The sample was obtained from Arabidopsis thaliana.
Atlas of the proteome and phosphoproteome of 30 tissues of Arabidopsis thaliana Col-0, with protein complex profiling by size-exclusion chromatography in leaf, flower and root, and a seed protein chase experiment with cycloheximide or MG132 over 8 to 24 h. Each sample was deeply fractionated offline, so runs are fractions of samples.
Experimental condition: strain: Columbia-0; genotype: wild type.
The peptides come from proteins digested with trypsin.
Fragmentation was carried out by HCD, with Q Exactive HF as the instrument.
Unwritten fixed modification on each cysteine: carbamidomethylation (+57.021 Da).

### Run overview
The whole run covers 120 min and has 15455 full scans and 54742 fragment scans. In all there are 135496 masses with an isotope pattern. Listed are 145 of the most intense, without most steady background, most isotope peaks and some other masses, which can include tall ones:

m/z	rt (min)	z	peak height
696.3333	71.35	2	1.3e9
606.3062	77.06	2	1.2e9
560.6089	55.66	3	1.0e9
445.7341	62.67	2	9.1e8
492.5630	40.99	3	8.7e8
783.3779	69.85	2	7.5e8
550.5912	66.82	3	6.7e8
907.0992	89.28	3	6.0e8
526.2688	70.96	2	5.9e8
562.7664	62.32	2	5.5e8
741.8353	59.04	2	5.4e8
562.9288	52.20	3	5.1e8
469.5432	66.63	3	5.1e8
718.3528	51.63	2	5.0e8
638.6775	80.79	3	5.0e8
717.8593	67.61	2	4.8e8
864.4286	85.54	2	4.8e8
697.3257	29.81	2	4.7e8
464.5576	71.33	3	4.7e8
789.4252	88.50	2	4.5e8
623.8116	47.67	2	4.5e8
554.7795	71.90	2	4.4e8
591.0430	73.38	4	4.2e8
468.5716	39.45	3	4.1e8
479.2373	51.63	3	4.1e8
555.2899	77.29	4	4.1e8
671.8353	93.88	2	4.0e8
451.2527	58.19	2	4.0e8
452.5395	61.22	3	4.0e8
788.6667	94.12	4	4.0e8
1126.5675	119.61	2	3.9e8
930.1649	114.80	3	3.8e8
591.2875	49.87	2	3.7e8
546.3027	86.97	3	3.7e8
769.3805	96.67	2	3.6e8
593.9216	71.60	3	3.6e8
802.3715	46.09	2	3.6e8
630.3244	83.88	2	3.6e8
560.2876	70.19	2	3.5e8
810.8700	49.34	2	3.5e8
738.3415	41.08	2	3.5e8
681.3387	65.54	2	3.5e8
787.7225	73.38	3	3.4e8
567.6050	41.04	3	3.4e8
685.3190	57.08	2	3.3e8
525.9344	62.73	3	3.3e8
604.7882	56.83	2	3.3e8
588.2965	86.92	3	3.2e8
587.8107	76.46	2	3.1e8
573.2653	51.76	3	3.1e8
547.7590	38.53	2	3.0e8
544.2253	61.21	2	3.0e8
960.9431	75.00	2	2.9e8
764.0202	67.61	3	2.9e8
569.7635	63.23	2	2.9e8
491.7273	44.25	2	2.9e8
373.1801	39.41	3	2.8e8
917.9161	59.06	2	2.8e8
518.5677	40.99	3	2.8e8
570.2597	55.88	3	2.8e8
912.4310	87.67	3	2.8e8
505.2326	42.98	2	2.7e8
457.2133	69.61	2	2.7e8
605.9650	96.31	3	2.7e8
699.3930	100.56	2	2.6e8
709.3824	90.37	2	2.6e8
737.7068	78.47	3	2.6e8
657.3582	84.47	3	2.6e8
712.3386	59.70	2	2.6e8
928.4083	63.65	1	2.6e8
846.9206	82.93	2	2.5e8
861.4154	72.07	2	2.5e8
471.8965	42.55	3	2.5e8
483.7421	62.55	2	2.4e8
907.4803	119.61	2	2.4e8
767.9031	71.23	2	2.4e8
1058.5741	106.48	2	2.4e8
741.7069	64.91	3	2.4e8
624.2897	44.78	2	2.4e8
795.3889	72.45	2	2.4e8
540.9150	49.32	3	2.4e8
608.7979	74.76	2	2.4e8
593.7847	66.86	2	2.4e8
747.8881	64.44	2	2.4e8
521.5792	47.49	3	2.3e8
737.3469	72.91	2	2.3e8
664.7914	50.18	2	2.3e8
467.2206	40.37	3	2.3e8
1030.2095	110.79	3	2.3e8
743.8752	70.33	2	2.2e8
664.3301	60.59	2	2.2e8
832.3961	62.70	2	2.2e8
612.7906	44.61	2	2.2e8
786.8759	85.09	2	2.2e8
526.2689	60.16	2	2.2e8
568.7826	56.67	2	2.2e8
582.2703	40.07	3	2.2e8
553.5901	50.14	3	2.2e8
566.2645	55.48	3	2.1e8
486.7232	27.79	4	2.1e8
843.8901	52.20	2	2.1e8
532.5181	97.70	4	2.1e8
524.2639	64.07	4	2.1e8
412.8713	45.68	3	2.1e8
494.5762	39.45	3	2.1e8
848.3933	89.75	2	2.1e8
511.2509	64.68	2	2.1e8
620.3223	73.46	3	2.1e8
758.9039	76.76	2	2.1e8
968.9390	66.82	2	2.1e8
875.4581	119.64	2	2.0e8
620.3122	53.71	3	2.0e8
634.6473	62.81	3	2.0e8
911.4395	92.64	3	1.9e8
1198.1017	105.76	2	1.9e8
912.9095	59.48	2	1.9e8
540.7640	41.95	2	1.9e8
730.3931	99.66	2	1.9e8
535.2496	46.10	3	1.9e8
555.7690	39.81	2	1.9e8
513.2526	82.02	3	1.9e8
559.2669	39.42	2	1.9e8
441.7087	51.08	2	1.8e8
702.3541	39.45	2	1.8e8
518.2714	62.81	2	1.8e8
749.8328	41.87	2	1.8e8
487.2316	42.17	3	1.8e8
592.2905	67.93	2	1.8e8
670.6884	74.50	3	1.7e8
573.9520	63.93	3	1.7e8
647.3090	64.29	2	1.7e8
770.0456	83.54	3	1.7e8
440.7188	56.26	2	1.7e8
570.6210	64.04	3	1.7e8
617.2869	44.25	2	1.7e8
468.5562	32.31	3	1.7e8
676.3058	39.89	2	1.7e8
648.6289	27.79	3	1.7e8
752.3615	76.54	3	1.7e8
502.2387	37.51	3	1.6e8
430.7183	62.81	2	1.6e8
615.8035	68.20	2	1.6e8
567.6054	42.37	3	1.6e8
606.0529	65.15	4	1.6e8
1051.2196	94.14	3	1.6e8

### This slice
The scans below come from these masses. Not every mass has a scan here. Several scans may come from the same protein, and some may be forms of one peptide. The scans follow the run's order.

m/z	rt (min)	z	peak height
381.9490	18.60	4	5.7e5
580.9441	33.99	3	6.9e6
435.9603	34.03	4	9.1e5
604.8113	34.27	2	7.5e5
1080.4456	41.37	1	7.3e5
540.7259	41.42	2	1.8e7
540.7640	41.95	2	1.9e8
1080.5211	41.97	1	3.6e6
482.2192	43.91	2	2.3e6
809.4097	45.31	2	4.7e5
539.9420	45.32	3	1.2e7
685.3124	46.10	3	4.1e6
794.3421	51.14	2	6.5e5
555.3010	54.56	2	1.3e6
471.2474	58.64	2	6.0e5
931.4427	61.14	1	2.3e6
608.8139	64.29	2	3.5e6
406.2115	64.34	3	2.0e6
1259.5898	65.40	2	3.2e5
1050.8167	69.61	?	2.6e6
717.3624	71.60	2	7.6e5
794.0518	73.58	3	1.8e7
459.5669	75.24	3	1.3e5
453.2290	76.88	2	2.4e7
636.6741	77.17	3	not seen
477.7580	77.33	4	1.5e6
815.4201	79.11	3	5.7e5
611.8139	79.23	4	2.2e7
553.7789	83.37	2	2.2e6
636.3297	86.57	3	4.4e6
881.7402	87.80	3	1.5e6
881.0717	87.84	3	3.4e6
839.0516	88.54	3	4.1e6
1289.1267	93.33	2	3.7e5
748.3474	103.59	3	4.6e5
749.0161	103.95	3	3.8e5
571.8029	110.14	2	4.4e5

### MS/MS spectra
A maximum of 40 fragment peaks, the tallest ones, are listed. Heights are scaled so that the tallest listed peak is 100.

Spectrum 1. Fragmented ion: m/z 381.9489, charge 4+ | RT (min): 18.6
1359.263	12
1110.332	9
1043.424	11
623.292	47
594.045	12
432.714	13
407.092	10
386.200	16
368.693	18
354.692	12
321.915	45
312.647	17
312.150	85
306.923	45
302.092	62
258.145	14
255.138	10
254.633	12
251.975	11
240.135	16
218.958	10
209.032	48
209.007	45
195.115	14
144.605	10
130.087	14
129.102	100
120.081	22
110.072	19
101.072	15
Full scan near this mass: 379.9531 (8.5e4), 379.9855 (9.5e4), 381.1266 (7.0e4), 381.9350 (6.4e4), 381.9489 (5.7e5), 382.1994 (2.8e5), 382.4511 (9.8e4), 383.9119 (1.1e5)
First choice: HRVDDIQKEEQK
How sure: fairly confident, 90%
Alternatives: none found
Peak assignments: 254.633 -> b4++, 623.292 -> b5, 312.150 -> b5++, 368.693 -> b6++, 432.714 -> b7++, 129.102 -> y1-H2O, 130.087 -> y1-NH3, 258.145 -> y2-NH3, 386.200 -> y3-H2O, 101.072 -> Q immonium, 110.072 -> H immonium

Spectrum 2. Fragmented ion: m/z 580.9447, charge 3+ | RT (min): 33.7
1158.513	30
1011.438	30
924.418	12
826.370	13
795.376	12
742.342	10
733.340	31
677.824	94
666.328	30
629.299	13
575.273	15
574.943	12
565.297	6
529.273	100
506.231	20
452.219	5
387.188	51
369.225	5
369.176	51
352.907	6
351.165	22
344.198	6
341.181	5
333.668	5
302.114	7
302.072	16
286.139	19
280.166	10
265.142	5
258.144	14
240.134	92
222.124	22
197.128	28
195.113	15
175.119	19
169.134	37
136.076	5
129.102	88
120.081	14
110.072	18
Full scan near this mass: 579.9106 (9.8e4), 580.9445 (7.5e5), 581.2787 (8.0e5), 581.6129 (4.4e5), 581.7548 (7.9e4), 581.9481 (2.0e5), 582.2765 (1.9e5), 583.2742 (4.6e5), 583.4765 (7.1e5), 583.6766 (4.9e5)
First choice: EKEPVFSEEHPQER
How sure: confident, 99%
Alternatives: none found
Peak assignments: 175.119 -> y1, 529.273 -> y4, 265.142 -> y4++, 666.328 -> y5, 333.668 -> y5++, 795.376 -> y6, 924.418 -> y7, 1011.438 -> y8, 506.231 -> y8++, 1158.513 -> y9, 629.299 -> y10++, 677.824 -> y11++, 452.219 -> y11+++, 742.342 -> y12++, 258.144 -> b2, 387.188 -> b3, 733.340 -> y12-H2O++, 240.134 -> b2-H2O, 369.176 -> b3-H2O, 565.297 -> b5-H2O, 574.943 -> prec-H2O+++, 575.273 -> prec-NH3+++, 169.134 -> PV-CO internal, 197.128 -> PV internal, 344.198 -> PVF internal, 110.072 -> H immonium, 120.081 -> F immonium

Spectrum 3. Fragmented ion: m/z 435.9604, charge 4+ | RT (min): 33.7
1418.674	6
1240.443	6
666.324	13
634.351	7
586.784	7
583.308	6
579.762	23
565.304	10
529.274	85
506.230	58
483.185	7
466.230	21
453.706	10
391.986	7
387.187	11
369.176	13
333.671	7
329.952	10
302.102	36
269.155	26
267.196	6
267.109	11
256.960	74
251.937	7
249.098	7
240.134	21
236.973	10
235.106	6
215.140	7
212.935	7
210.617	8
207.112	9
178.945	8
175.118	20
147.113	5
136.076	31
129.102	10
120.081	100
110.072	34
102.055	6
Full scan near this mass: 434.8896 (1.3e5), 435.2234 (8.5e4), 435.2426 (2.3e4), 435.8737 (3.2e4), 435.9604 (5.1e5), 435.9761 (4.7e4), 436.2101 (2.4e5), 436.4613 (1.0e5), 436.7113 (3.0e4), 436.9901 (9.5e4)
The same neutral mass as scan 2, at another charge and at about the same time. The peaks in common include scan 2's b3, y1, y4, y5, y5++ and y8++.
First choice: EKEPVFSEEHPQER
How sure: fairly confident, 90%
Alternatives: none found
Peak assignments: 175.118 -> y1, 529.274 -> y4, 666.324 -> y5, 333.671 -> y5++, 506.230 -> y8++, 579.762 -> y9++, 387.187 -> b3, 583.308 -> b5, 453.706 -> y7-H2O++, 240.134 -> b2-H2O, 369.176 -> b3-H2O, 466.230 -> b4-H2O, 565.304 -> b5-H2O, 102.055 -> a1, 207.112 -> FS-CO internal, 235.106 -> FS internal, 249.098 -> EH-H2O internal, 267.109 -> EH internal, 483.185 -> SEEH internal, 110.072 -> H immonium, 120.081 -> F immonium

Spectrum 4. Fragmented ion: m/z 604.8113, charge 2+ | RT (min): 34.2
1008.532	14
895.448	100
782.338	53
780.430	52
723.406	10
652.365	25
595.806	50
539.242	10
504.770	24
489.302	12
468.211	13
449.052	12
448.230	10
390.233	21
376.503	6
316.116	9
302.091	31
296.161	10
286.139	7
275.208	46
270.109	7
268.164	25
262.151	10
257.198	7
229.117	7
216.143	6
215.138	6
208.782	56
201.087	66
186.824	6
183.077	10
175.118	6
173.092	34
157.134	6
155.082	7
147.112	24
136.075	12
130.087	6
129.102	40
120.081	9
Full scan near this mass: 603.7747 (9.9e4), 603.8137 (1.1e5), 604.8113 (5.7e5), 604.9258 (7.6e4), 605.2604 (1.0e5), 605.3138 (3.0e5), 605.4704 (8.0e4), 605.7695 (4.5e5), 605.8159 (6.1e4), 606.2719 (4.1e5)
First choice: EAIDGAYVDKK
How sure: confident, 99%
Alternatives: none found
Peak assignments: 147.112 -> y1, 275.208 -> y2, 390.233 -> y3, 489.302 -> y4, 652.365 -> y5, 723.406 -> y6, 780.430 -> y7, 895.448 -> y8, 448.230 -> y8++, 1008.532 -> y9, 504.770 -> y9++, 201.087 -> b2, 129.102 -> y1-H2O, 130.087 -> y1-NH3, 257.198 -> y2-H2O, 183.077 -> b2-H2O, 296.161 -> b3-H2O, 468.211 -> b5-H2O, 539.242 -> b6-H2O, 173.092 -> a2, 595.806 -> prec-H2O++, 229.117 -> ID internal, 286.139 -> IDG internal, 136.075 -> Y immonium

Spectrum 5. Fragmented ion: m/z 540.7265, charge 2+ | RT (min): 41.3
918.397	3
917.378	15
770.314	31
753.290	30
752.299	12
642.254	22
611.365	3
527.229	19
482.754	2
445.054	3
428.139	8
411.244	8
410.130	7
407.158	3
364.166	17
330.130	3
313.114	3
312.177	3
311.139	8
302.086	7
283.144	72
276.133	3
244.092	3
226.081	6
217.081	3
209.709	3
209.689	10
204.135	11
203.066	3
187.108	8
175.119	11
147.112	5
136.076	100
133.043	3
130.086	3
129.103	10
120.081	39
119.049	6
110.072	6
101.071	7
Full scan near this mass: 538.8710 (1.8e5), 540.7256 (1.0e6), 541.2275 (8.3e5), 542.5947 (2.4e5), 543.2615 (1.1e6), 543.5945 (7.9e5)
First choice: YFQDYCGK
How sure: confident, 99%
Alternatives: none found
Peak assignments: 147.112 -> y1, 204.135 -> y2, 364.166 -> y3, 527.229 -> y4, 642.254 -> y5, 770.314 -> y6, 917.378 -> y7, 311.139 -> b2, 129.103 -> y1-H2O, 130.086 -> y1-NH3, 187.108 -> y2-NH3, 313.114 -> y5-NH3++, 752.299 -> y6-H2O, 753.290 -> y6-NH3, 283.144 -> a2, 244.092 -> QD internal, 276.133 -> FQ internal, 407.158 -> QDY internal, 101.071 -> Q immonium, 120.081 -> F immonium, 133.043 -> C(cam) immonium, 136.076 -> Y immonium

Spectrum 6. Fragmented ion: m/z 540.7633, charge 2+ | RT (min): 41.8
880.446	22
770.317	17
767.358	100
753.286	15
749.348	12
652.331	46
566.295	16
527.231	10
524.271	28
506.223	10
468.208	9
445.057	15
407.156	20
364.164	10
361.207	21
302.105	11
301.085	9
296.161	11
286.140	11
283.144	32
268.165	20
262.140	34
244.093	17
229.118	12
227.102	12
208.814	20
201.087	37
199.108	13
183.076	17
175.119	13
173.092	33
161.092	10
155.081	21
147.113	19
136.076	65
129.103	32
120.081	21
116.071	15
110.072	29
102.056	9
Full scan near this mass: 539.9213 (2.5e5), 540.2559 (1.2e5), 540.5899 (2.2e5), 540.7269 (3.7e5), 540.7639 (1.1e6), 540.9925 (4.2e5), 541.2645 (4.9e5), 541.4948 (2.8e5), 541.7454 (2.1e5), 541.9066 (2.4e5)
Relative to scan 4, the neutral mass is about 128.10 Da lighter. The peaks in common include that scan's b2 and y1. Shifted by that mass: scan 4's y3 to 262.140 (y2 here), y4 to 361.207 (y3 here), y5 to 524.271 (y4 here), y7 to 652.331 (y6 here), y8 to 767.358 (y7 here).
First choice: EAIDGAYVDK
How sure: confident, 99%
Alternatives: none found
Peak assignments: 147.113 -> y1, 262.140 -> y2, 361.207 -> y3, 524.271 -> y4, 652.331 -> y6, 767.358 -> y7, 880.446 -> y8, 201.087 -> b2, 129.103 -> y1-H2O, 749.348 -> y7-H2O, 183.076 -> b2-H2O, 296.161 -> b3-H2O, 468.208 -> b5-H2O, 102.056 -> a1, 173.092 -> a2, 229.118 -> ID internal, 244.093 -> DGA internal, 286.140 -> IDG internal, 407.156 -> DGAY internal, 136.076 -> Y immonium

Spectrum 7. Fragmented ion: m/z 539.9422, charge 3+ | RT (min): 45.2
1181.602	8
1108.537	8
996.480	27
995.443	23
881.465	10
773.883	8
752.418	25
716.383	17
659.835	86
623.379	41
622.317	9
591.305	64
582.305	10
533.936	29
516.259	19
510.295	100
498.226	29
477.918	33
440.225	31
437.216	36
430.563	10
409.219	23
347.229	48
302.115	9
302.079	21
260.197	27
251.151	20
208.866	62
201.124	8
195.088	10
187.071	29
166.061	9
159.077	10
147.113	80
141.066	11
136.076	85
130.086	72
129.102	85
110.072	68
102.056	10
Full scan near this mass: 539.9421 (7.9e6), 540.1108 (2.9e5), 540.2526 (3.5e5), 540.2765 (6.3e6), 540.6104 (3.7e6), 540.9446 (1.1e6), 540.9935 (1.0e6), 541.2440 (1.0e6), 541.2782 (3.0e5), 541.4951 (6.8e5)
First choice: ADIHGKDEEIYSIK
How sure: confident, 99%
Alternatives: none found
Peak assignments: 147.113 -> y1, 260.197 -> y2, 347.229 -> y3, 510.295 -> y4, 623.379 -> y5, 752.418 -> y6, 881.465 -> y7, 996.480 -> y8, 1181.602 -> y10, 591.305 -> y10++, 659.835 -> y11++, 440.225 -> y11+++, 716.383 -> y12++, 477.918 -> y12+++, 773.883 -> y13++, 516.259 -> y13+++, 187.071 -> b2, 437.216 -> b4, 995.443 -> b9, 498.226 -> b9++, 1108.537 -> b10, 129.102 -> y1-H2O, 130.086 -> y1-NH3, 582.305 -> y10-H2O++, 159.077 -> a2, 409.219 -> a4, 533.936 -> prec-H2O+++, 195.088 -> HG internal, 201.124 -> SI internal, 251.151 -> IH internal, 102.056 -> E immonium, 110.072 -> H immonium, 136.076 -> Y immonium

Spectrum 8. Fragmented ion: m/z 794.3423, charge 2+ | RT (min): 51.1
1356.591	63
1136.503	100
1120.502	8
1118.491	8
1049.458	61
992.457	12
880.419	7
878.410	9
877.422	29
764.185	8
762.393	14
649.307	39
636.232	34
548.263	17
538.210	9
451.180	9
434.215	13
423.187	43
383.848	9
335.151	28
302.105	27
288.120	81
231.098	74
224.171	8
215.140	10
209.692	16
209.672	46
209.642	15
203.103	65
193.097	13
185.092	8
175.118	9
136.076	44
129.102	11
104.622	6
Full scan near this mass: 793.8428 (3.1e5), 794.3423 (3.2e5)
First choice: TEGYSGDDLTNVCR with an M+1 precursor
How sure: confident, 99%
Alternatives: none found
Peak assignments: 175.118 -> y1, 335.151 -> y2, 434.215 -> y3, 548.263 -> y4, 649.307 -> y5, 762.393 -> y6, 877.422 -> y7, 992.457 -> y8, 1049.458 -> y9, 1136.503 -> y10, 1356.591 -> y12, 231.098 -> b2, 288.120 -> b3, 451.180 -> b4, 538.210 -> b5, 1118.491 -> y10-H2O, 203.103 -> a2, 423.187 -> a4, 215.140 -> LT internal, 136.076 -> Y immonium

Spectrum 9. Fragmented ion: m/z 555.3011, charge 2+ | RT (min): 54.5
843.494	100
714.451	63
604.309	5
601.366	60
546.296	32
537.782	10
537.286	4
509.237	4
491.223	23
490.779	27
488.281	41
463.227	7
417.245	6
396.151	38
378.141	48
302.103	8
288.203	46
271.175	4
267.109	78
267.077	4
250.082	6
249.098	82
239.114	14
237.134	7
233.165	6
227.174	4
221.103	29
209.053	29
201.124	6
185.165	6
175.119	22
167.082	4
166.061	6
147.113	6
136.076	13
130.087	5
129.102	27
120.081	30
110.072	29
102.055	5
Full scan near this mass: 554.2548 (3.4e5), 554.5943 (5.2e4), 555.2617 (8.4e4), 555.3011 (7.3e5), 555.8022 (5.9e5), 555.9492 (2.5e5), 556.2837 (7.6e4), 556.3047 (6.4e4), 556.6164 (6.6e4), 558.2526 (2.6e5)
First choice: EHEILAEIR
How sure: confident, 99%
Alternatives: none found
Peak assignments: 175.119 -> y1, 288.203 -> y2, 417.245 -> y3, 488.281 -> y4, 601.366 -> y5, 714.451 -> y6, 843.494 -> y7, 490.779 -> y8++, 267.109 -> b2, 396.151 -> b3, 509.237 -> b4, 271.175 -> y2-NH3, 249.098 -> b2-H2O, 378.141 -> b3-H2O, 491.223 -> b4-H2O, 604.309 -> b5-H2O, 102.055 -> a1, 239.114 -> a2, 546.296 -> prec-H2O++, 227.174 -> IL internal, 110.072 -> H immonium

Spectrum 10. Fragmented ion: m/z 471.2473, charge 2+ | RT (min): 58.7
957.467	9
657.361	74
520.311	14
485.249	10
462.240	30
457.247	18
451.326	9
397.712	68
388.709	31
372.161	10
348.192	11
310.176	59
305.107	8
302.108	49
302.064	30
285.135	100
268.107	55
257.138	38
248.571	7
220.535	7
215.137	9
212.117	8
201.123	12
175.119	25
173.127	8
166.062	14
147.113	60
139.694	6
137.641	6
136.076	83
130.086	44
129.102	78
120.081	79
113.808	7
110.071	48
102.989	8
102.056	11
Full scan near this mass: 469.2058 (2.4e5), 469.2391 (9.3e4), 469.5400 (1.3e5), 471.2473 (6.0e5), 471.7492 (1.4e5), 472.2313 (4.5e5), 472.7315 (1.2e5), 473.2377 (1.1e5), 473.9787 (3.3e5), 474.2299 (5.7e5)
First choice: FHSLFYK
How sure: confident, 99%
Alternatives: none found
Peak assignments: 147.113 -> y1, 310.176 -> y2, 457.247 -> y3, 657.361 -> y5, 397.712 -> y6++, 285.135 -> b2, 485.249 -> b4, 129.102 -> y1-H2O, 130.086 -> y1-NH3, 388.709 -> y6-H2O++, 257.138 -> a2, 462.240 -> prec-H2O++, 173.127 -> SL-CO internal, 201.123 -> SL internal, 348.192 -> SLF internal, 110.071 -> H immonium, 120.081 -> F immonium, 136.076 -> Y immonium

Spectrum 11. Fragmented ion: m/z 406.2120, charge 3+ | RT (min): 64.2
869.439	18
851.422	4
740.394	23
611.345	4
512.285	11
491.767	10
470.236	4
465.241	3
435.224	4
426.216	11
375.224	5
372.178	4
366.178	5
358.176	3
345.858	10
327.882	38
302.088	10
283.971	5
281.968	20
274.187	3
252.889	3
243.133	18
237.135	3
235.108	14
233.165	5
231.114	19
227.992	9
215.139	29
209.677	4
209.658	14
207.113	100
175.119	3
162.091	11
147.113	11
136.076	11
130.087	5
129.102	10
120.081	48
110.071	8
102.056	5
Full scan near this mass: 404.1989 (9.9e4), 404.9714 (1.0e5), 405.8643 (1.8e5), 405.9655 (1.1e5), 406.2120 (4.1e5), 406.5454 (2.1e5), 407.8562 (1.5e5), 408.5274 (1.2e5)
First choice: SFLEEVHVEK
How sure: confident, 99%
Alternatives: none found
Peak assignments: 147.113 -> y1, 375.224 -> y3, 512.285 -> y4, 611.345 -> y5, 740.394 -> y6, 869.439 -> y7, 435.224 -> y7++, 491.767 -> y8++, 235.108 -> b2, 129.102 -> y1-H2O, 130.087 -> y1-NH3, 851.422 -> y7-H2O, 426.216 -> y7-H2O++, 207.113 -> a2, 215.139 -> LE-CO internal, 237.135 -> VH internal, 243.133 -> LE internal, 366.178 -> EVH internal, 372.178 -> LEE internal, 102.056 -> E immonium, 110.071 -> H immonium, 120.081 -> F immonium

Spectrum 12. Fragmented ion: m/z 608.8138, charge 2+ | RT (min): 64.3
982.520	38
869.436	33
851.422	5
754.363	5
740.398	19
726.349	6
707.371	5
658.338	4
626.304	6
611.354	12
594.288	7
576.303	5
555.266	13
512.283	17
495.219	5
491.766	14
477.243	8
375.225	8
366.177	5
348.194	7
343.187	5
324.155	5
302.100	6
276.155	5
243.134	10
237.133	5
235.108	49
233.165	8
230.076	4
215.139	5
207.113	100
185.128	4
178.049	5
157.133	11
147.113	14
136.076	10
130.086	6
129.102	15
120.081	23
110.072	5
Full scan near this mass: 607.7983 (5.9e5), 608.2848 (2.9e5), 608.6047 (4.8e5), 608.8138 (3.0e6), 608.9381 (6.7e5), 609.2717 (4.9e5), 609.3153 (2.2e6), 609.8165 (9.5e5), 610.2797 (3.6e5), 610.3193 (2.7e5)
Same neutral mass as scan 11, at another charge and at about the same time. The peaks in common include that scan's b2, y1, y3, y4, y5, y6, y7 and y8++.
First choice: SFLEEVHVEK
How sure: confident, 99%
Alternatives: none found
Peak assignments: 147.113 -> y1, 276.155 -> y2, 375.225 -> y3, 512.283 -> y4, 611.354 -> y5, 740.398 -> y6, 869.436 -> y7, 982.520 -> y8, 491.766 -> y8++, 235.108 -> b2, 348.194 -> b3, 477.243 -> b4, 129.102 -> y1-H2O, 130.086 -> y1-NH3, 851.422 -> y7-H2O, 207.113 -> a2, 215.139 -> LE-CO internal, 237.133 -> VH internal, 243.134 -> LE internal, 366.177 -> EVH internal, 495.219 -> EEVH internal, 110.072 -> H immonium, 120.081 -> F immonium

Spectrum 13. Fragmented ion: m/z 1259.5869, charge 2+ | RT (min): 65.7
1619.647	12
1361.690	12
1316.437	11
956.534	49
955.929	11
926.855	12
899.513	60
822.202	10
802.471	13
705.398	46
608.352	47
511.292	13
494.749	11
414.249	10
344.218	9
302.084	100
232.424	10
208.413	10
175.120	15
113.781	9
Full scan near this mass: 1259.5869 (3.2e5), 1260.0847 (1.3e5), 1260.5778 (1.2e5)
First choice: GLGNINDSDDEGDM[Oxidation]IGPPPPPPAAR
How sure: fairly confident, 90%
Alternatives: none found
Peak assignments: 175.120 -> y1, 414.249 -> y4, 511.292 -> y5, 608.352 -> y6, 705.398 -> y7, 802.471 -> y8, 899.513 -> y9, 956.534 -> y10, 1619.647 -> b16

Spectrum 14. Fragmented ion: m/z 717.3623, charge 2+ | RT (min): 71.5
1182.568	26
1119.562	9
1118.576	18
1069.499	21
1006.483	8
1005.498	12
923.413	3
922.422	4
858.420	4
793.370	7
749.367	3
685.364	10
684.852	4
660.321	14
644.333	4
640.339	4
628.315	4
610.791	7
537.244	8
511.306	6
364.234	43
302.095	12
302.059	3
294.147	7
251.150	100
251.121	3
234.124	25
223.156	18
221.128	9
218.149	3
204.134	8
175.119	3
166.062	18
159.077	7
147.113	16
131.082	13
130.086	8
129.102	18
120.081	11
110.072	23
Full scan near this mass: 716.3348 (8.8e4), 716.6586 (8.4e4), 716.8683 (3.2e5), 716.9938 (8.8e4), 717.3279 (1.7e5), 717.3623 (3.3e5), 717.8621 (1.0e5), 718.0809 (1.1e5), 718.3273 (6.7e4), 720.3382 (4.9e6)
First choice: LHLFELEQEM[Oxidation]K with an M+1 precursor
How sure: confident, 99%
Alternatives: none found
Peak assignments: 147.113 -> y1, 294.147 -> y2, 793.370 -> y6, 922.422 -> y7, 1069.499 -> y8, 1182.568 -> y9, 660.321 -> y10++, 251.150 -> b2, 364.234 -> b3, 511.306 -> b4, 640.339 -> b5, 129.102 -> y1-H2O, 130.086 -> y1-NH3, 858.420 -> y7-CH4SO, 1118.576 -> y9-CH4SO, 223.156 -> a2, 110.072 -> H immonium, 120.081 -> F immonium

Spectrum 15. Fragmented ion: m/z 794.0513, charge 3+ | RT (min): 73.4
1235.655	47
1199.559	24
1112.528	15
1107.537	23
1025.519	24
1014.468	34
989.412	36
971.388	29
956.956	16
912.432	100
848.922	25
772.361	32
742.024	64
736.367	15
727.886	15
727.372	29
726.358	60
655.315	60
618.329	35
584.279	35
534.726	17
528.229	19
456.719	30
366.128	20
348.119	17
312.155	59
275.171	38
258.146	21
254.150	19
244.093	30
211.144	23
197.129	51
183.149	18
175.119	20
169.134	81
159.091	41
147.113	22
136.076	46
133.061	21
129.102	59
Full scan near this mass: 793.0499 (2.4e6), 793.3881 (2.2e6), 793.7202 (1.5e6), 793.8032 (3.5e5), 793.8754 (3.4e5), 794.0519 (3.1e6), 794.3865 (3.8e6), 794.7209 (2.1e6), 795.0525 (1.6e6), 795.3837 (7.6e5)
First choice: GVPVDSESESGTPLIWAAGHDQK
How sure: confident, 99%
Alternatives: none found
Peak assignments: 147.113 -> y1, 275.171 -> y2, 584.279 -> y5, 655.315 -> y6, 726.358 -> y7, 912.432 -> y8, 456.719 -> y8++, 1025.519 -> y9, 1235.655 -> y11, 618.329 -> y11++, 848.922 -> y16++, 956.956 -> y18++, 1014.468 -> y19++, 1112.528 -> y21++, 742.024 -> y21+++, 254.150 -> b3, 258.146 -> y2-NH3, 129.102 -> a2, 169.134 -> VP-CO internal, 183.149 -> PL-CO internal, 197.129 -> VP internal, 211.144 -> PL internal, 244.093 -> DQ internal, 312.155 -> PVD internal, 528.229 -> PVDSE internal, 159.091 -> W immonium

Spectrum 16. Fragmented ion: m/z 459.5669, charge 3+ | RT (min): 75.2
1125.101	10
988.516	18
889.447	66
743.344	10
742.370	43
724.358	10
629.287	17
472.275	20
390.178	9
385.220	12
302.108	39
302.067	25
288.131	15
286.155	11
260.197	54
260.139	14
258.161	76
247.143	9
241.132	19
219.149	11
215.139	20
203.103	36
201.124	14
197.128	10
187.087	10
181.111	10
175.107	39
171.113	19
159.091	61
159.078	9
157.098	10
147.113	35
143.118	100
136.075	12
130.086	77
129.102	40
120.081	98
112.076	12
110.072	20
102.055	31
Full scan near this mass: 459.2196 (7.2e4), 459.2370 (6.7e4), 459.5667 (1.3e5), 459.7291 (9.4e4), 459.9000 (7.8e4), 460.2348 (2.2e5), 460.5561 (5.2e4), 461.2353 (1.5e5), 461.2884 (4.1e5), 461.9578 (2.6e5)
First choice: TTWVFLEDHTK
How sure: confident, 99%
Alternatives: none found
Peak assignments: 147.113 -> y1, 385.220 -> y3, 629.287 -> y5, 742.370 -> y6, 889.447 -> y7, 988.516 -> y8, 203.103 -> b2, 129.102 -> y1-H2O, 130.086 -> y1-NH3, 724.358 -> y6-H2O, 175.107 -> a2, 219.149 -> VF-CO internal, 247.143 -> VF internal, 258.161 -> WV-CO internal, 286.155 -> WV internal, 102.055 -> E immonium, 110.072 -> H immonium, 120.081 -> F immonium, 159.091 -> W immonium

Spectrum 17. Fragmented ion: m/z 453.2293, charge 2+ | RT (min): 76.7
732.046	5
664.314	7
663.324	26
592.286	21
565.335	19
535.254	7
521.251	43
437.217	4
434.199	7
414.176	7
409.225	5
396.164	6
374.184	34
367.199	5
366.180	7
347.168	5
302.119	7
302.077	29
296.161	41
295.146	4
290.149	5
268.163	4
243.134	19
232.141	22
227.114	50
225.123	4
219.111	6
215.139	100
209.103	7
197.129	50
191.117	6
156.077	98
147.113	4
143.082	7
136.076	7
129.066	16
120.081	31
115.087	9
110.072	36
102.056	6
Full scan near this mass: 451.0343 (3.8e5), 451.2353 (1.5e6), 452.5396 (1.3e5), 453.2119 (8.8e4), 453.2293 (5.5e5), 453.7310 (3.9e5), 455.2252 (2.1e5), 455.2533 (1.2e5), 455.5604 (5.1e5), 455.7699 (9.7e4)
First choice: EIAAFFAH
How sure: confident, 99%
Alternatives: none found
Peak assignments: 156.077 -> y1, 227.114 -> y2, 374.184 -> y3, 521.251 -> y4, 592.286 -> y5, 663.324 -> y6, 243.134 -> b2, 209.103 -> y2-H2O, 225.123 -> b2-H2O, 296.161 -> b3-H2O, 367.199 -> b4-H2O, 102.056 -> a1, 215.139 -> a2, 115.087 -> AA-CO internal, 143.082 -> AA internal, 191.117 -> AF-CO internal, 219.111 -> AF internal, 290.149 -> AAF internal, 295.146 -> FF internal, 366.180 -> AFF internal, 437.217 -> AAFF internal, 110.072 -> H immonium, 120.081 -> F immonium

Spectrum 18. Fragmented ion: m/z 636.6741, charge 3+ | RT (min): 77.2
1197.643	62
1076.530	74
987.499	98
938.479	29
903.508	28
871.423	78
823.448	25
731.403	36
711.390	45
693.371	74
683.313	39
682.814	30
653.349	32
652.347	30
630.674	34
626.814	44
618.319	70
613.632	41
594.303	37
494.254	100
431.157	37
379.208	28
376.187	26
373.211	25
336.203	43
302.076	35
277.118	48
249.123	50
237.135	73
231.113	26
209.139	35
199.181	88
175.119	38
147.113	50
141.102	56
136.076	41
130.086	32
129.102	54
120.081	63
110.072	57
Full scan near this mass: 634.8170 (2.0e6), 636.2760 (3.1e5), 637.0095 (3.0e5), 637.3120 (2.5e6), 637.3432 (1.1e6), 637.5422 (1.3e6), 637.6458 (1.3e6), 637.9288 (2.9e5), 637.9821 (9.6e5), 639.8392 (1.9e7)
First choice: EFVVHVPLPDEKEIEK
How sure: fairly confident, 90%
Alternatives: none found
Peak assignments: 147.113 -> y1, 987.499 -> y8, 494.254 -> y8++, 1197.643 -> y10, 277.118 -> b2, 376.187 -> b3, 129.102 -> y1-H2O, 130.086 -> y1-NH3, 379.208 -> y6-H2O++, 594.303 -> b5-H2O, 693.371 -> b6-H2O, 903.508 -> b8-H2O, 249.123 -> a2, 630.674 -> prec-H2O+++, 209.139 -> VH-CO internal, 237.135 -> VH internal, 336.203 -> VVH internal, 110.072 -> H immonium, 120.081 -> F immonium

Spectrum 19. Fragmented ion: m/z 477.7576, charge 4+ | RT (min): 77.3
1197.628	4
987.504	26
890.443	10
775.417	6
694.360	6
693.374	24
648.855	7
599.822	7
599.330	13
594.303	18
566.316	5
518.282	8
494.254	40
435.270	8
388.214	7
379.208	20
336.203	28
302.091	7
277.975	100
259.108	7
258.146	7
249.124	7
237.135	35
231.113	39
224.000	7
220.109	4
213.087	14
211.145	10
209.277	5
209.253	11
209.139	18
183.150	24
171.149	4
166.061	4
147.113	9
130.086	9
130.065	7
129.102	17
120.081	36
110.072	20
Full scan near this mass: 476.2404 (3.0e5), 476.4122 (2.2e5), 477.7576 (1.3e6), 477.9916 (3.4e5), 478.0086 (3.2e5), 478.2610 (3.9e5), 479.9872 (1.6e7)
The same neutral mass as scan 18, in a different charge state and at about the same time. The peaks in common include that scan's y1, y8, y8++ and y10.
First choice: EFVVHVPLPDEKEIEK
How sure: fairly confident, 90%
Alternatives: none found
Peak assignments: 147.113 -> y1, 518.282 -> y4, 775.417 -> y6, 388.214 -> y6++, 890.443 -> y7, 987.504 -> y8, 494.254 -> y8++, 1197.628 -> y10, 599.330 -> y10++, 648.855 -> y11++, 129.102 -> y1-H2O, 130.086 -> y1-NH3, 258.146 -> y2-H2O, 379.208 -> y6-H2O++, 259.108 -> b2-H2O, 594.303 -> b5-H2O, 693.374 -> b6-H2O, 249.124 -> a2, 183.150 -> PL-CO internal, 209.139 -> VH-CO internal, 211.145 -> PL internal, 213.087 -> PD internal, 237.135 -> VH internal, 336.203 -> VVH internal, 435.270 -> VVHV internal, 110.072 -> H immonium, 120.081 -> F immonium

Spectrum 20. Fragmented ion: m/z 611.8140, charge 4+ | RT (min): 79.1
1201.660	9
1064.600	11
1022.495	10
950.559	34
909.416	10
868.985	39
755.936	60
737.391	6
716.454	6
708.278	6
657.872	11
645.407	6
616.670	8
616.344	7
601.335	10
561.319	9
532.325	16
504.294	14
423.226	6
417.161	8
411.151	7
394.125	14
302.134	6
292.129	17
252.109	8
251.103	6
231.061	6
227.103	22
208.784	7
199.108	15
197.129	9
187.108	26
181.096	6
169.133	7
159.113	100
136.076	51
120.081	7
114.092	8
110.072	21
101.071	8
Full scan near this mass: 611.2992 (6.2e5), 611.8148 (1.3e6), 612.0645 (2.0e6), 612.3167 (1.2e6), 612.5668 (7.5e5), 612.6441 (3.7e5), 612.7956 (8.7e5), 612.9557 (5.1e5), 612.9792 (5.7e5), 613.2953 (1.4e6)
First choice: SVDDYQPEPVIHNPHALPLFR
How sure: confident, 99%
Alternatives: none found
Peak assignments: 532.325 -> y4, 645.407 -> y5, 950.559 -> y8, 1064.600 -> y9, 1201.660 -> y10, 601.335 -> y10++, 657.872 -> y11++, 755.936 -> y13++, 504.294 -> y13+++, 868.985 -> y15++, 187.108 -> b2, 302.134 -> b3, 417.161 -> b4, 708.278 -> b6, 159.113 -> a2, 169.133 -> PV-CO internal, 197.129 -> PV internal, 199.108 -> PE-CO internal, 227.103 -> PE internal, 231.061 -> DD internal, 252.109 -> HN internal, 292.129 -> YQ internal, 394.125 -> DDY internal, 423.226 -> PEPV internal, 561.319 -> PVIHN internal, 101.071 -> Q immonium, 110.072 -> H immonium, 120.081 -> F immonium, 136.076 -> Y immonium

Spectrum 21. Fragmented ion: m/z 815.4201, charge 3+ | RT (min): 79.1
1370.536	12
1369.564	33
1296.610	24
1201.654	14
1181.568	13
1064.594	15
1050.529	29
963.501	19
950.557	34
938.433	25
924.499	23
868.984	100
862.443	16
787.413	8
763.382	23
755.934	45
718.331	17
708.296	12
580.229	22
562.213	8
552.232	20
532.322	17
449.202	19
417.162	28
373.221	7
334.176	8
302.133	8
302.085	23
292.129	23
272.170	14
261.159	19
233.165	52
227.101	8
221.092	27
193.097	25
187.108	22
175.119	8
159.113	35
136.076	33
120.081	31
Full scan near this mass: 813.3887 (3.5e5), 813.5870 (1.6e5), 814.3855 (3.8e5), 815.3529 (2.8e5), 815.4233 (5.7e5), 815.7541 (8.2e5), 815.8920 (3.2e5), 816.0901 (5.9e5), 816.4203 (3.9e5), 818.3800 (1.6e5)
The same neutral mass as scan 20, in a different charge state and at about the same time. Recurring here: that scan's b3, b4, y4, y8, y9, y10, y13++ and y15++.
First choice: SVDDYQPEPVIHNPHALPLFR
How sure: confident, 99%
Alternatives: none found
Peak assignments: 175.119 -> y1, 532.322 -> y4, 950.557 -> y8, 1064.594 -> y9, 1201.654 -> y10, 755.934 -> y13++, 868.984 -> y15++, 187.108 -> b2, 302.133 -> b3, 417.162 -> b4, 580.229 -> b5, 924.499 -> y16-NH3++, 562.213 -> b5-H2O, 159.113 -> a2, 552.232 -> a5, 227.101 -> PE internal, 233.165 -> LF-CO internal, 261.159 -> LF internal, 292.129 -> YQ internal, 120.081 -> F immonium, 136.076 -> Y immonium
Likely co-fragmented peptide: GYIDMSTVDAETSLK, charge 2, m/z 815.39; its peaks: 221.092 -> b2, 334.176 -> b3, 449.202 -> b4, 763.382 -> y7, 963.501 -> y9, 1050.529 -> y10, 1181.568 -> y11

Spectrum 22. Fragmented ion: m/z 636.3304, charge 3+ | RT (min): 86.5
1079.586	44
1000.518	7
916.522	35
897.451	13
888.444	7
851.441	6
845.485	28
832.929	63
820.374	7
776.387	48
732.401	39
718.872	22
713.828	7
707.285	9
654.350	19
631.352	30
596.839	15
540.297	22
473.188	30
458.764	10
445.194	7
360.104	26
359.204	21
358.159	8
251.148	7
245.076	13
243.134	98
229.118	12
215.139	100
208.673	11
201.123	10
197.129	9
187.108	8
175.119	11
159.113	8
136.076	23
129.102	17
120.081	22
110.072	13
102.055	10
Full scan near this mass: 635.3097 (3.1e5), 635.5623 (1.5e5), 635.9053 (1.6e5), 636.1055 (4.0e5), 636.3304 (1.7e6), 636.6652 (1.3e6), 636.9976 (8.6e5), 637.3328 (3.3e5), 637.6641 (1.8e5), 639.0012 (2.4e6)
First choice: LEIDEDIYALTGSKPSR
How sure: confident, 99%
Alternatives: none found
Peak assignments: 175.119 -> y1, 359.204 -> y3, 631.352 -> y6, 732.401 -> y7, 845.485 -> y8, 916.522 -> y9, 458.764 -> y9++, 1079.586 -> y10, 540.297 -> y10++, 596.839 -> y11++, 654.350 -> y12++, 718.872 -> y13++, 776.387 -> y14++, 832.929 -> y15++, 897.451 -> y16++, 243.134 -> b2, 888.444 -> y16-H2O++, 215.139 -> a2, 201.123 -> ID-CO internal, 229.118 -> ID internal, 245.076 -> DE internal, 358.159 -> EID internal, 360.104 -> DED internal, 473.188 -> IDED internal, 102.055 -> E immonium, 136.076 -> Y immonium

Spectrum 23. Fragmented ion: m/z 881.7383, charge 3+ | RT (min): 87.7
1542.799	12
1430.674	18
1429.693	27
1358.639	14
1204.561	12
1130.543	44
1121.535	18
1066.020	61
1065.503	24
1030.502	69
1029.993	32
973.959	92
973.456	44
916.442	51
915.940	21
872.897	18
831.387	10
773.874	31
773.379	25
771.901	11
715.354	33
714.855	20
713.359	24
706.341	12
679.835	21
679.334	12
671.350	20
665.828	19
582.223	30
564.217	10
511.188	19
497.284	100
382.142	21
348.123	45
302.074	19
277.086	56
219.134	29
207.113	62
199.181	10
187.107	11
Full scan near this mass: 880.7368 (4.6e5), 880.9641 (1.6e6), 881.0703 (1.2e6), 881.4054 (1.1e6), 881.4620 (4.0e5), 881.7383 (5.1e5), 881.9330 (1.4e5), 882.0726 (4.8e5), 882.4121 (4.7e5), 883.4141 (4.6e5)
First choice: SFM[Oxidation]EAIDAVDN[Deamidated]GINRYDTDQPPR with an M+2 precursor
How sure: tentative, 60%
Alternatives: SFM[Oxidation]EAIDAVDNGIN[Deamidated]RYDTDQPPR with an M+2 precursor, doubtful, 25%
Peak assignments (best match): 497.284 -> y4, 713.359 -> y6, 773.874 -> y13++, 831.387 -> y14++, 916.442 -> y16++, 973.959 -> y17++, 1030.502 -> y18++, 1066.020 -> y19++, 1130.543 -> y20++, 382.142 -> b3, 511.188 -> b4, 582.223 -> b5, 973.456 -> y8-H2O, 679.334 -> y11-NH3++, 1121.535 -> y20-H2O++, 564.217 -> b5-H2O, 207.113 -> a2, 277.086 -> M[Oxidation]E internal, 679.835 -> y11-NH3++ isotope

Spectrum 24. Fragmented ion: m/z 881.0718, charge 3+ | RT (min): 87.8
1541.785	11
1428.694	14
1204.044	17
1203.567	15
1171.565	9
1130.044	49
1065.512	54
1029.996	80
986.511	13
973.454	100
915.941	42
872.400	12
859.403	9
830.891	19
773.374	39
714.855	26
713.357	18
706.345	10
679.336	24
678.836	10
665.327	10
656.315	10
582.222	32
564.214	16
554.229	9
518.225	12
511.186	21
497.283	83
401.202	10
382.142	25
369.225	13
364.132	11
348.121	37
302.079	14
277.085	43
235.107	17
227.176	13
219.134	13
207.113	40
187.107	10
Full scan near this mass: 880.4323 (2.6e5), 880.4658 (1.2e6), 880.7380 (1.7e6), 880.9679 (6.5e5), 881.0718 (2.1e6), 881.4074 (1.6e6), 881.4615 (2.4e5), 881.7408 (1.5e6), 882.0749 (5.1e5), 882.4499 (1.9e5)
First choice: SFM[Oxidation]EAIDAVDNGINRYDTDQPPR with an M+1 precursor
How sure: confident, 99%
Alternatives: none found
Peak assignments: 369.225 -> y3, 497.283 -> y4, 713.357 -> y6, 773.374 -> y13++, 830.891 -> y14++, 915.941 -> y16++, 973.454 -> y17++, 1029.996 -> y18++, 1065.512 -> y19++, 1130.044 -> y20++, 235.107 -> b2, 382.142 -> b3, 511.186 -> b4, 582.222 -> b5, 678.836 -> y11-H2O++, 364.132 -> b3-H2O, 518.225 -> b5-CH4SO, 564.214 -> b5-H2O, 207.113 -> a2, 554.229 -> a5, 859.403 -> prec-CH4SO+++, 277.085 -> M[Oxidation]E internal, 348.121 -> M[Oxidation]EA internal, 679.336 -> y11-H2O++ isotope

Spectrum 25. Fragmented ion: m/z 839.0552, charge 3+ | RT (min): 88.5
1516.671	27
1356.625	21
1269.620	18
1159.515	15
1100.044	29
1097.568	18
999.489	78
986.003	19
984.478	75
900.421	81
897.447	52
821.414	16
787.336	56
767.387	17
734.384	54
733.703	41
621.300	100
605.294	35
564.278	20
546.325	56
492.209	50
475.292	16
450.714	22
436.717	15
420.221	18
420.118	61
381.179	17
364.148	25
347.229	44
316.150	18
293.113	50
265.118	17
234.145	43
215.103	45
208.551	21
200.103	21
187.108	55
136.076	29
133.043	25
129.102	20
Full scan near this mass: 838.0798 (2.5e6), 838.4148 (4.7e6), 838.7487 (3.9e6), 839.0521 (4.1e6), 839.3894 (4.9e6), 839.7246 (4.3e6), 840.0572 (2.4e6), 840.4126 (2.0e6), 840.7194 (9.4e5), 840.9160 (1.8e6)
First choice: SAFHDTQLVCSGDLSYLGGSWSK
How sure: confident, 99%
Alternatives: none found
Peak assignments: 234.145 -> y2, 420.221 -> y3, 564.278 -> y5, 621.300 -> y6, 734.384 -> y7, 897.447 -> y8, 984.478 -> y9, 1097.568 -> y10, 1269.620 -> y12, 1516.671 -> y14, 787.336 -> b7, 900.421 -> b8, 450.714 -> b8++, 999.489 -> b9, 1159.515 -> b10, 129.102 -> y1-H2O, 316.150 -> DLS internal, 420.118 -> CSGD internal, 133.043 -> C(cam) immonium, 136.076 -> Y immonium

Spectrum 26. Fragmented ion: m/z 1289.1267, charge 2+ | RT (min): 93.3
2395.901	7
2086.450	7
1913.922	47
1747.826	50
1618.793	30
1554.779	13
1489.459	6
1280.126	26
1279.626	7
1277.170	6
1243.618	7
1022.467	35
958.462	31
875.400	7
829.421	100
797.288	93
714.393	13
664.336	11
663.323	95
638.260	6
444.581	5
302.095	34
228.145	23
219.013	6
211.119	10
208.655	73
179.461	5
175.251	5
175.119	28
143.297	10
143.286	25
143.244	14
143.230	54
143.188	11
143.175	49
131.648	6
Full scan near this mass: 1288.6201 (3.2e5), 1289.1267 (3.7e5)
First choice: ARPLFEDEGPSIIEFPDNCTIR with an M+1 precursor
How sure: fairly confident, 90%
Alternatives: none found
Peak assignments: 175.119 -> y1, 663.323 -> y5, 875.400 -> y7, 1022.467 -> y8, 1618.793 -> y14, 1747.826 -> y15, 228.145 -> b2, 714.393 -> b6, 829.421 -> b7, 958.462 -> b8, 1554.779 -> b14, 1913.922 -> b17, 211.119 -> b2-NH3, 1279.626 -> prec-H2O++, 1280.126 -> prec-NH3++

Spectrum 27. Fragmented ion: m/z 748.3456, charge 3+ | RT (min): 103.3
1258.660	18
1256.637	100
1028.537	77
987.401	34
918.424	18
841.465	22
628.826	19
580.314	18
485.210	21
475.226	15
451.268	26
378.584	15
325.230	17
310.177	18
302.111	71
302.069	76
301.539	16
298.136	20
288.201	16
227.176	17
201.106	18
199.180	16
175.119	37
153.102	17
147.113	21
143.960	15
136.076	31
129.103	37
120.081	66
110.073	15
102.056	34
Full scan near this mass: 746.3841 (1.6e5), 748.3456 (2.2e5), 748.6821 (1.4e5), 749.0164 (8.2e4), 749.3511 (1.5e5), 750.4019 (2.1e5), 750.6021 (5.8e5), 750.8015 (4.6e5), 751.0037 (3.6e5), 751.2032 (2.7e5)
First choice: HM[Oxidation]LCQATEPMSTFLEYIR
How sure: fairly confident, 90%
Alternatives: none found
Peak assignments: 175.119 -> y1, 288.201 -> y2, 451.268 -> y3, 580.314 -> y4, 1028.537 -> y8, 1256.637 -> y10, 628.826 -> y10++, 987.401 -> b8, 102.056 -> E immonium, 110.073 -> H immonium, 120.081 -> F immonium, 136.076 -> Y immonium

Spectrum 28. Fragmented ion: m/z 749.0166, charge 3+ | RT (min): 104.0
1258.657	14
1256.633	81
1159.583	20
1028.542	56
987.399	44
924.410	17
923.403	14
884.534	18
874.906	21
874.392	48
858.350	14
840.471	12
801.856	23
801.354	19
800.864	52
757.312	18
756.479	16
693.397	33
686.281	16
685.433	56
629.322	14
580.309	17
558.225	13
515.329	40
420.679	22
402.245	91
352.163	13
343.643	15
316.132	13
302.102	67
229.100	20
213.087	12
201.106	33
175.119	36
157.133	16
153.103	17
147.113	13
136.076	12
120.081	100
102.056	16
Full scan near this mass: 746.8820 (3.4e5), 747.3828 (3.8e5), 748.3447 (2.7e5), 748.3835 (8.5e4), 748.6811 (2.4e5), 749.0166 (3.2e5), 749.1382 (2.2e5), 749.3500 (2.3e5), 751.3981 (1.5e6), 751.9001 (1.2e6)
First choice: HM[Oxidation]LCQATEPMSTFLEYIR with an M+2 precursor
How sure: confident, 98%
Alternatives: none found
Peak assignments: 175.119 -> y1, 580.309 -> y4, 693.397 -> y5, 840.471 -> y6, 1028.542 -> y8, 1159.583 -> y9, 1256.633 -> y10, 558.225 -> b4, 686.281 -> b5, 343.643 -> b5++, 757.312 -> b6, 858.350 -> b7, 987.399 -> b8, 420.679 -> b7-H2O++, 923.403 -> b8-CH4SO, 201.106 -> PM-CO internal, 229.100 -> PM internal, 316.132 -> PMS internal, 102.056 -> E immonium, 120.081 -> F immonium, 136.076 -> Y immonium, 924.410 -> b8-CH4SO isotope

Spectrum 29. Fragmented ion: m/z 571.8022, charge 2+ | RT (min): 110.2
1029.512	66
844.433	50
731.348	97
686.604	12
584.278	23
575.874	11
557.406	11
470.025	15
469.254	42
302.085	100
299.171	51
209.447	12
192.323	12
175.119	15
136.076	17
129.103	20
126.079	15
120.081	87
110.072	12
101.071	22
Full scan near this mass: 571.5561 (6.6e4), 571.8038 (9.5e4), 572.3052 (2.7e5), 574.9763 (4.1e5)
First choice: IGQLFDFFR
How sure: confident, 99%
Alternatives: none found
Peak assignments: 175.119 -> y1, 469.254 -> y3, 584.278 -> y4, 731.348 -> y5, 844.433 -> y6, 1029.512 -> y8, 299.171 -> b3, 101.071 -> Q immonium, 120.081 -> F immonium

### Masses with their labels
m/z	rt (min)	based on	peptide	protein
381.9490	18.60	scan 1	HRVDDIQKEEQK	CALS10
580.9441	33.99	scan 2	EKEPVFSEEHPQER	CABIN1
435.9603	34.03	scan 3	EKEPVFSEEHPQER	CABIN1
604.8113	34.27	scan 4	EAIDGAYVDKK	RPS11A
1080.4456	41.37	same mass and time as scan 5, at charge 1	YFQDYCGK	CHI
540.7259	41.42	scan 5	YFQDYCGK	CHI
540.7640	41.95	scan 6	EAIDGAYVDK	RPS11A
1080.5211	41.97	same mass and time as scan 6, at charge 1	EAIDGAYVDK	RPS11A
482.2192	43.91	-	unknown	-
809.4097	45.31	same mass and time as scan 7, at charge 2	ADIHGKDEEIYSIK	CALS10
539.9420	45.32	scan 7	ADIHGKDEEIYSIK	CALS10
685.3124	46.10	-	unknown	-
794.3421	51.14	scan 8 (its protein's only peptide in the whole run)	TEGYSGDDLTNVCR with an M+1 precursor	AAA1 (rests on one peptide)
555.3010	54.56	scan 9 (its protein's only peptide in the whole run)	EHEILAEIR	KIN14B (or a close relative) (rests on one peptide)
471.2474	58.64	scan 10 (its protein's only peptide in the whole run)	FHSLFYK	Protein RETICULATA-RELATED 1, chloroplastic (A0A654G4D5) (rests on one peptide)
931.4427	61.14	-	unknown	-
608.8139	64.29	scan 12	SFLEEVHVEK	CABIN1
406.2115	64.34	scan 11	SFLEEVHVEK	CABIN1
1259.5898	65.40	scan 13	GLGNINDSDDEGDM[Oxidation]IGPPPPPPAAR	Uncharacterized protein (A0A178W283)
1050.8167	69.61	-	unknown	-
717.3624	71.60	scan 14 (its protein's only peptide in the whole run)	LHLFELEQEM[Oxidation]K with an M+1 precursor	MJC20.7 (rests on one peptide)
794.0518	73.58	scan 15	GVPVDSESESGTPLIWAAGHDQK	Serine/threonine-protein kinase BSK1-like TPR repeats domain-containing protein (A0A654F440)
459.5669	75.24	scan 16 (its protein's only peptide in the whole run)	TTWVFLEDHTK	hypothetical protein (A0A178URH7) (rests on one peptide)
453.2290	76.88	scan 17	EIAAFFAH	CHI (or a close relative)
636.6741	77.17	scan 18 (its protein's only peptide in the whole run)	EFVVHVPLPDEKEIEK	hypothetical protein (A0A384KQ28) (rests on one peptide)
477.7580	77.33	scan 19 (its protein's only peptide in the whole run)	EFVVHVPLPDEKEIEK	hypothetical protein (A0A384KQ28) (rests on one peptide)
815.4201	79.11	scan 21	SVDDYQPEPVIHNPHALPLFR	Uncharacterized protein (A0A178W283)
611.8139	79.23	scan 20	SVDDYQPEPVIHNPHALPLFR	Uncharacterized protein (A0A178W283)
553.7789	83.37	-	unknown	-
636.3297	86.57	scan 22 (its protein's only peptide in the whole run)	LEIDEDIYALTGSKPSR	At3g60410 (Q9C5E4) (rests on one peptide)
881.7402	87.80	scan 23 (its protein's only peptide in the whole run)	SFM[Oxidation]EAIDAVDN[Deamidated]GINRYDTDQPPR with an M+2 precursor (uncertain)	MJC20.7 (rests on one peptide)
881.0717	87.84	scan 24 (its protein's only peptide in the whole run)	SFM[Oxidation]EAIDAVDNGINRYDTDQPPR with an M+1 precursor	MJC20.7 (rests on one peptide)
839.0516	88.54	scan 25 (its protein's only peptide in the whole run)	SAFHDTQLVCSGDLSYLGGSWSK	ABCI19 (rests on one peptide)
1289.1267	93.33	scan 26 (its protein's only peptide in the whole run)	ARPLFEDEGPSIIEFPDNCTIR with an M+1 precursor	KIN14B (rests on one peptide)
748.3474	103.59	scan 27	HM[Oxidation]LCQATEPMSTFLEYIR	VHA-d1 (or a close relative)
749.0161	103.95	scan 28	HM[Oxidation]LCQATEPMSTFLEYIR with an M+2 precursor	VHA-d1 (or a close relative)
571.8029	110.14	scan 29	IGQLFDFFR	CALS10

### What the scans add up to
- Scans 1, 7 and 29: 3 peptides of Callose synthase 10 (CALS10, Q9SJM0). These scans cover residues 133-144, 1256-1269 and 1460-1468 of its 1904 residues.
- Scans 2, 3, 11 and 12: 2 peptides of Calcineurin-binding protein 1 (CABIN1, F4JV59). These scans cover residues 324-337 and 889-898 of its 1863 residues.
- Scans 4 and 6: 2 peptides of Small ribosomal subunit protein uS17z (RPS11A, P16181). These scans cover residues 48-58 of its 160 residues.
- Scans 5 and 17: 2 peptides of Endochitinase CHI (CHI, O24603). These scans cover residues 125-132 and 259-266 of its 277 residues. 1 of the peptides could also come from a close relative.
- Scans 9 and 26: 2 peptides of Kinesin-like protein KIN-14B (KIN14B, Q9FKP4). These scans cover residues 145-166 and 749-757 of its 1264 residues. 1 of the peptides could also come from a close relative.
- Scans 13, 20 and 21: 2 peptides of Uncharacterized protein (AXX17_At2g15630, A0A178W283). These scans cover residues 121-145 and 521-541 of its 649 residues.
- Scans 14, 23 and 24: 2 peptides of Metal-dependent protein hydrolase (MJC20.7, F4K000). These scans cover residues 168-190 and 278-288 of its 373 residues.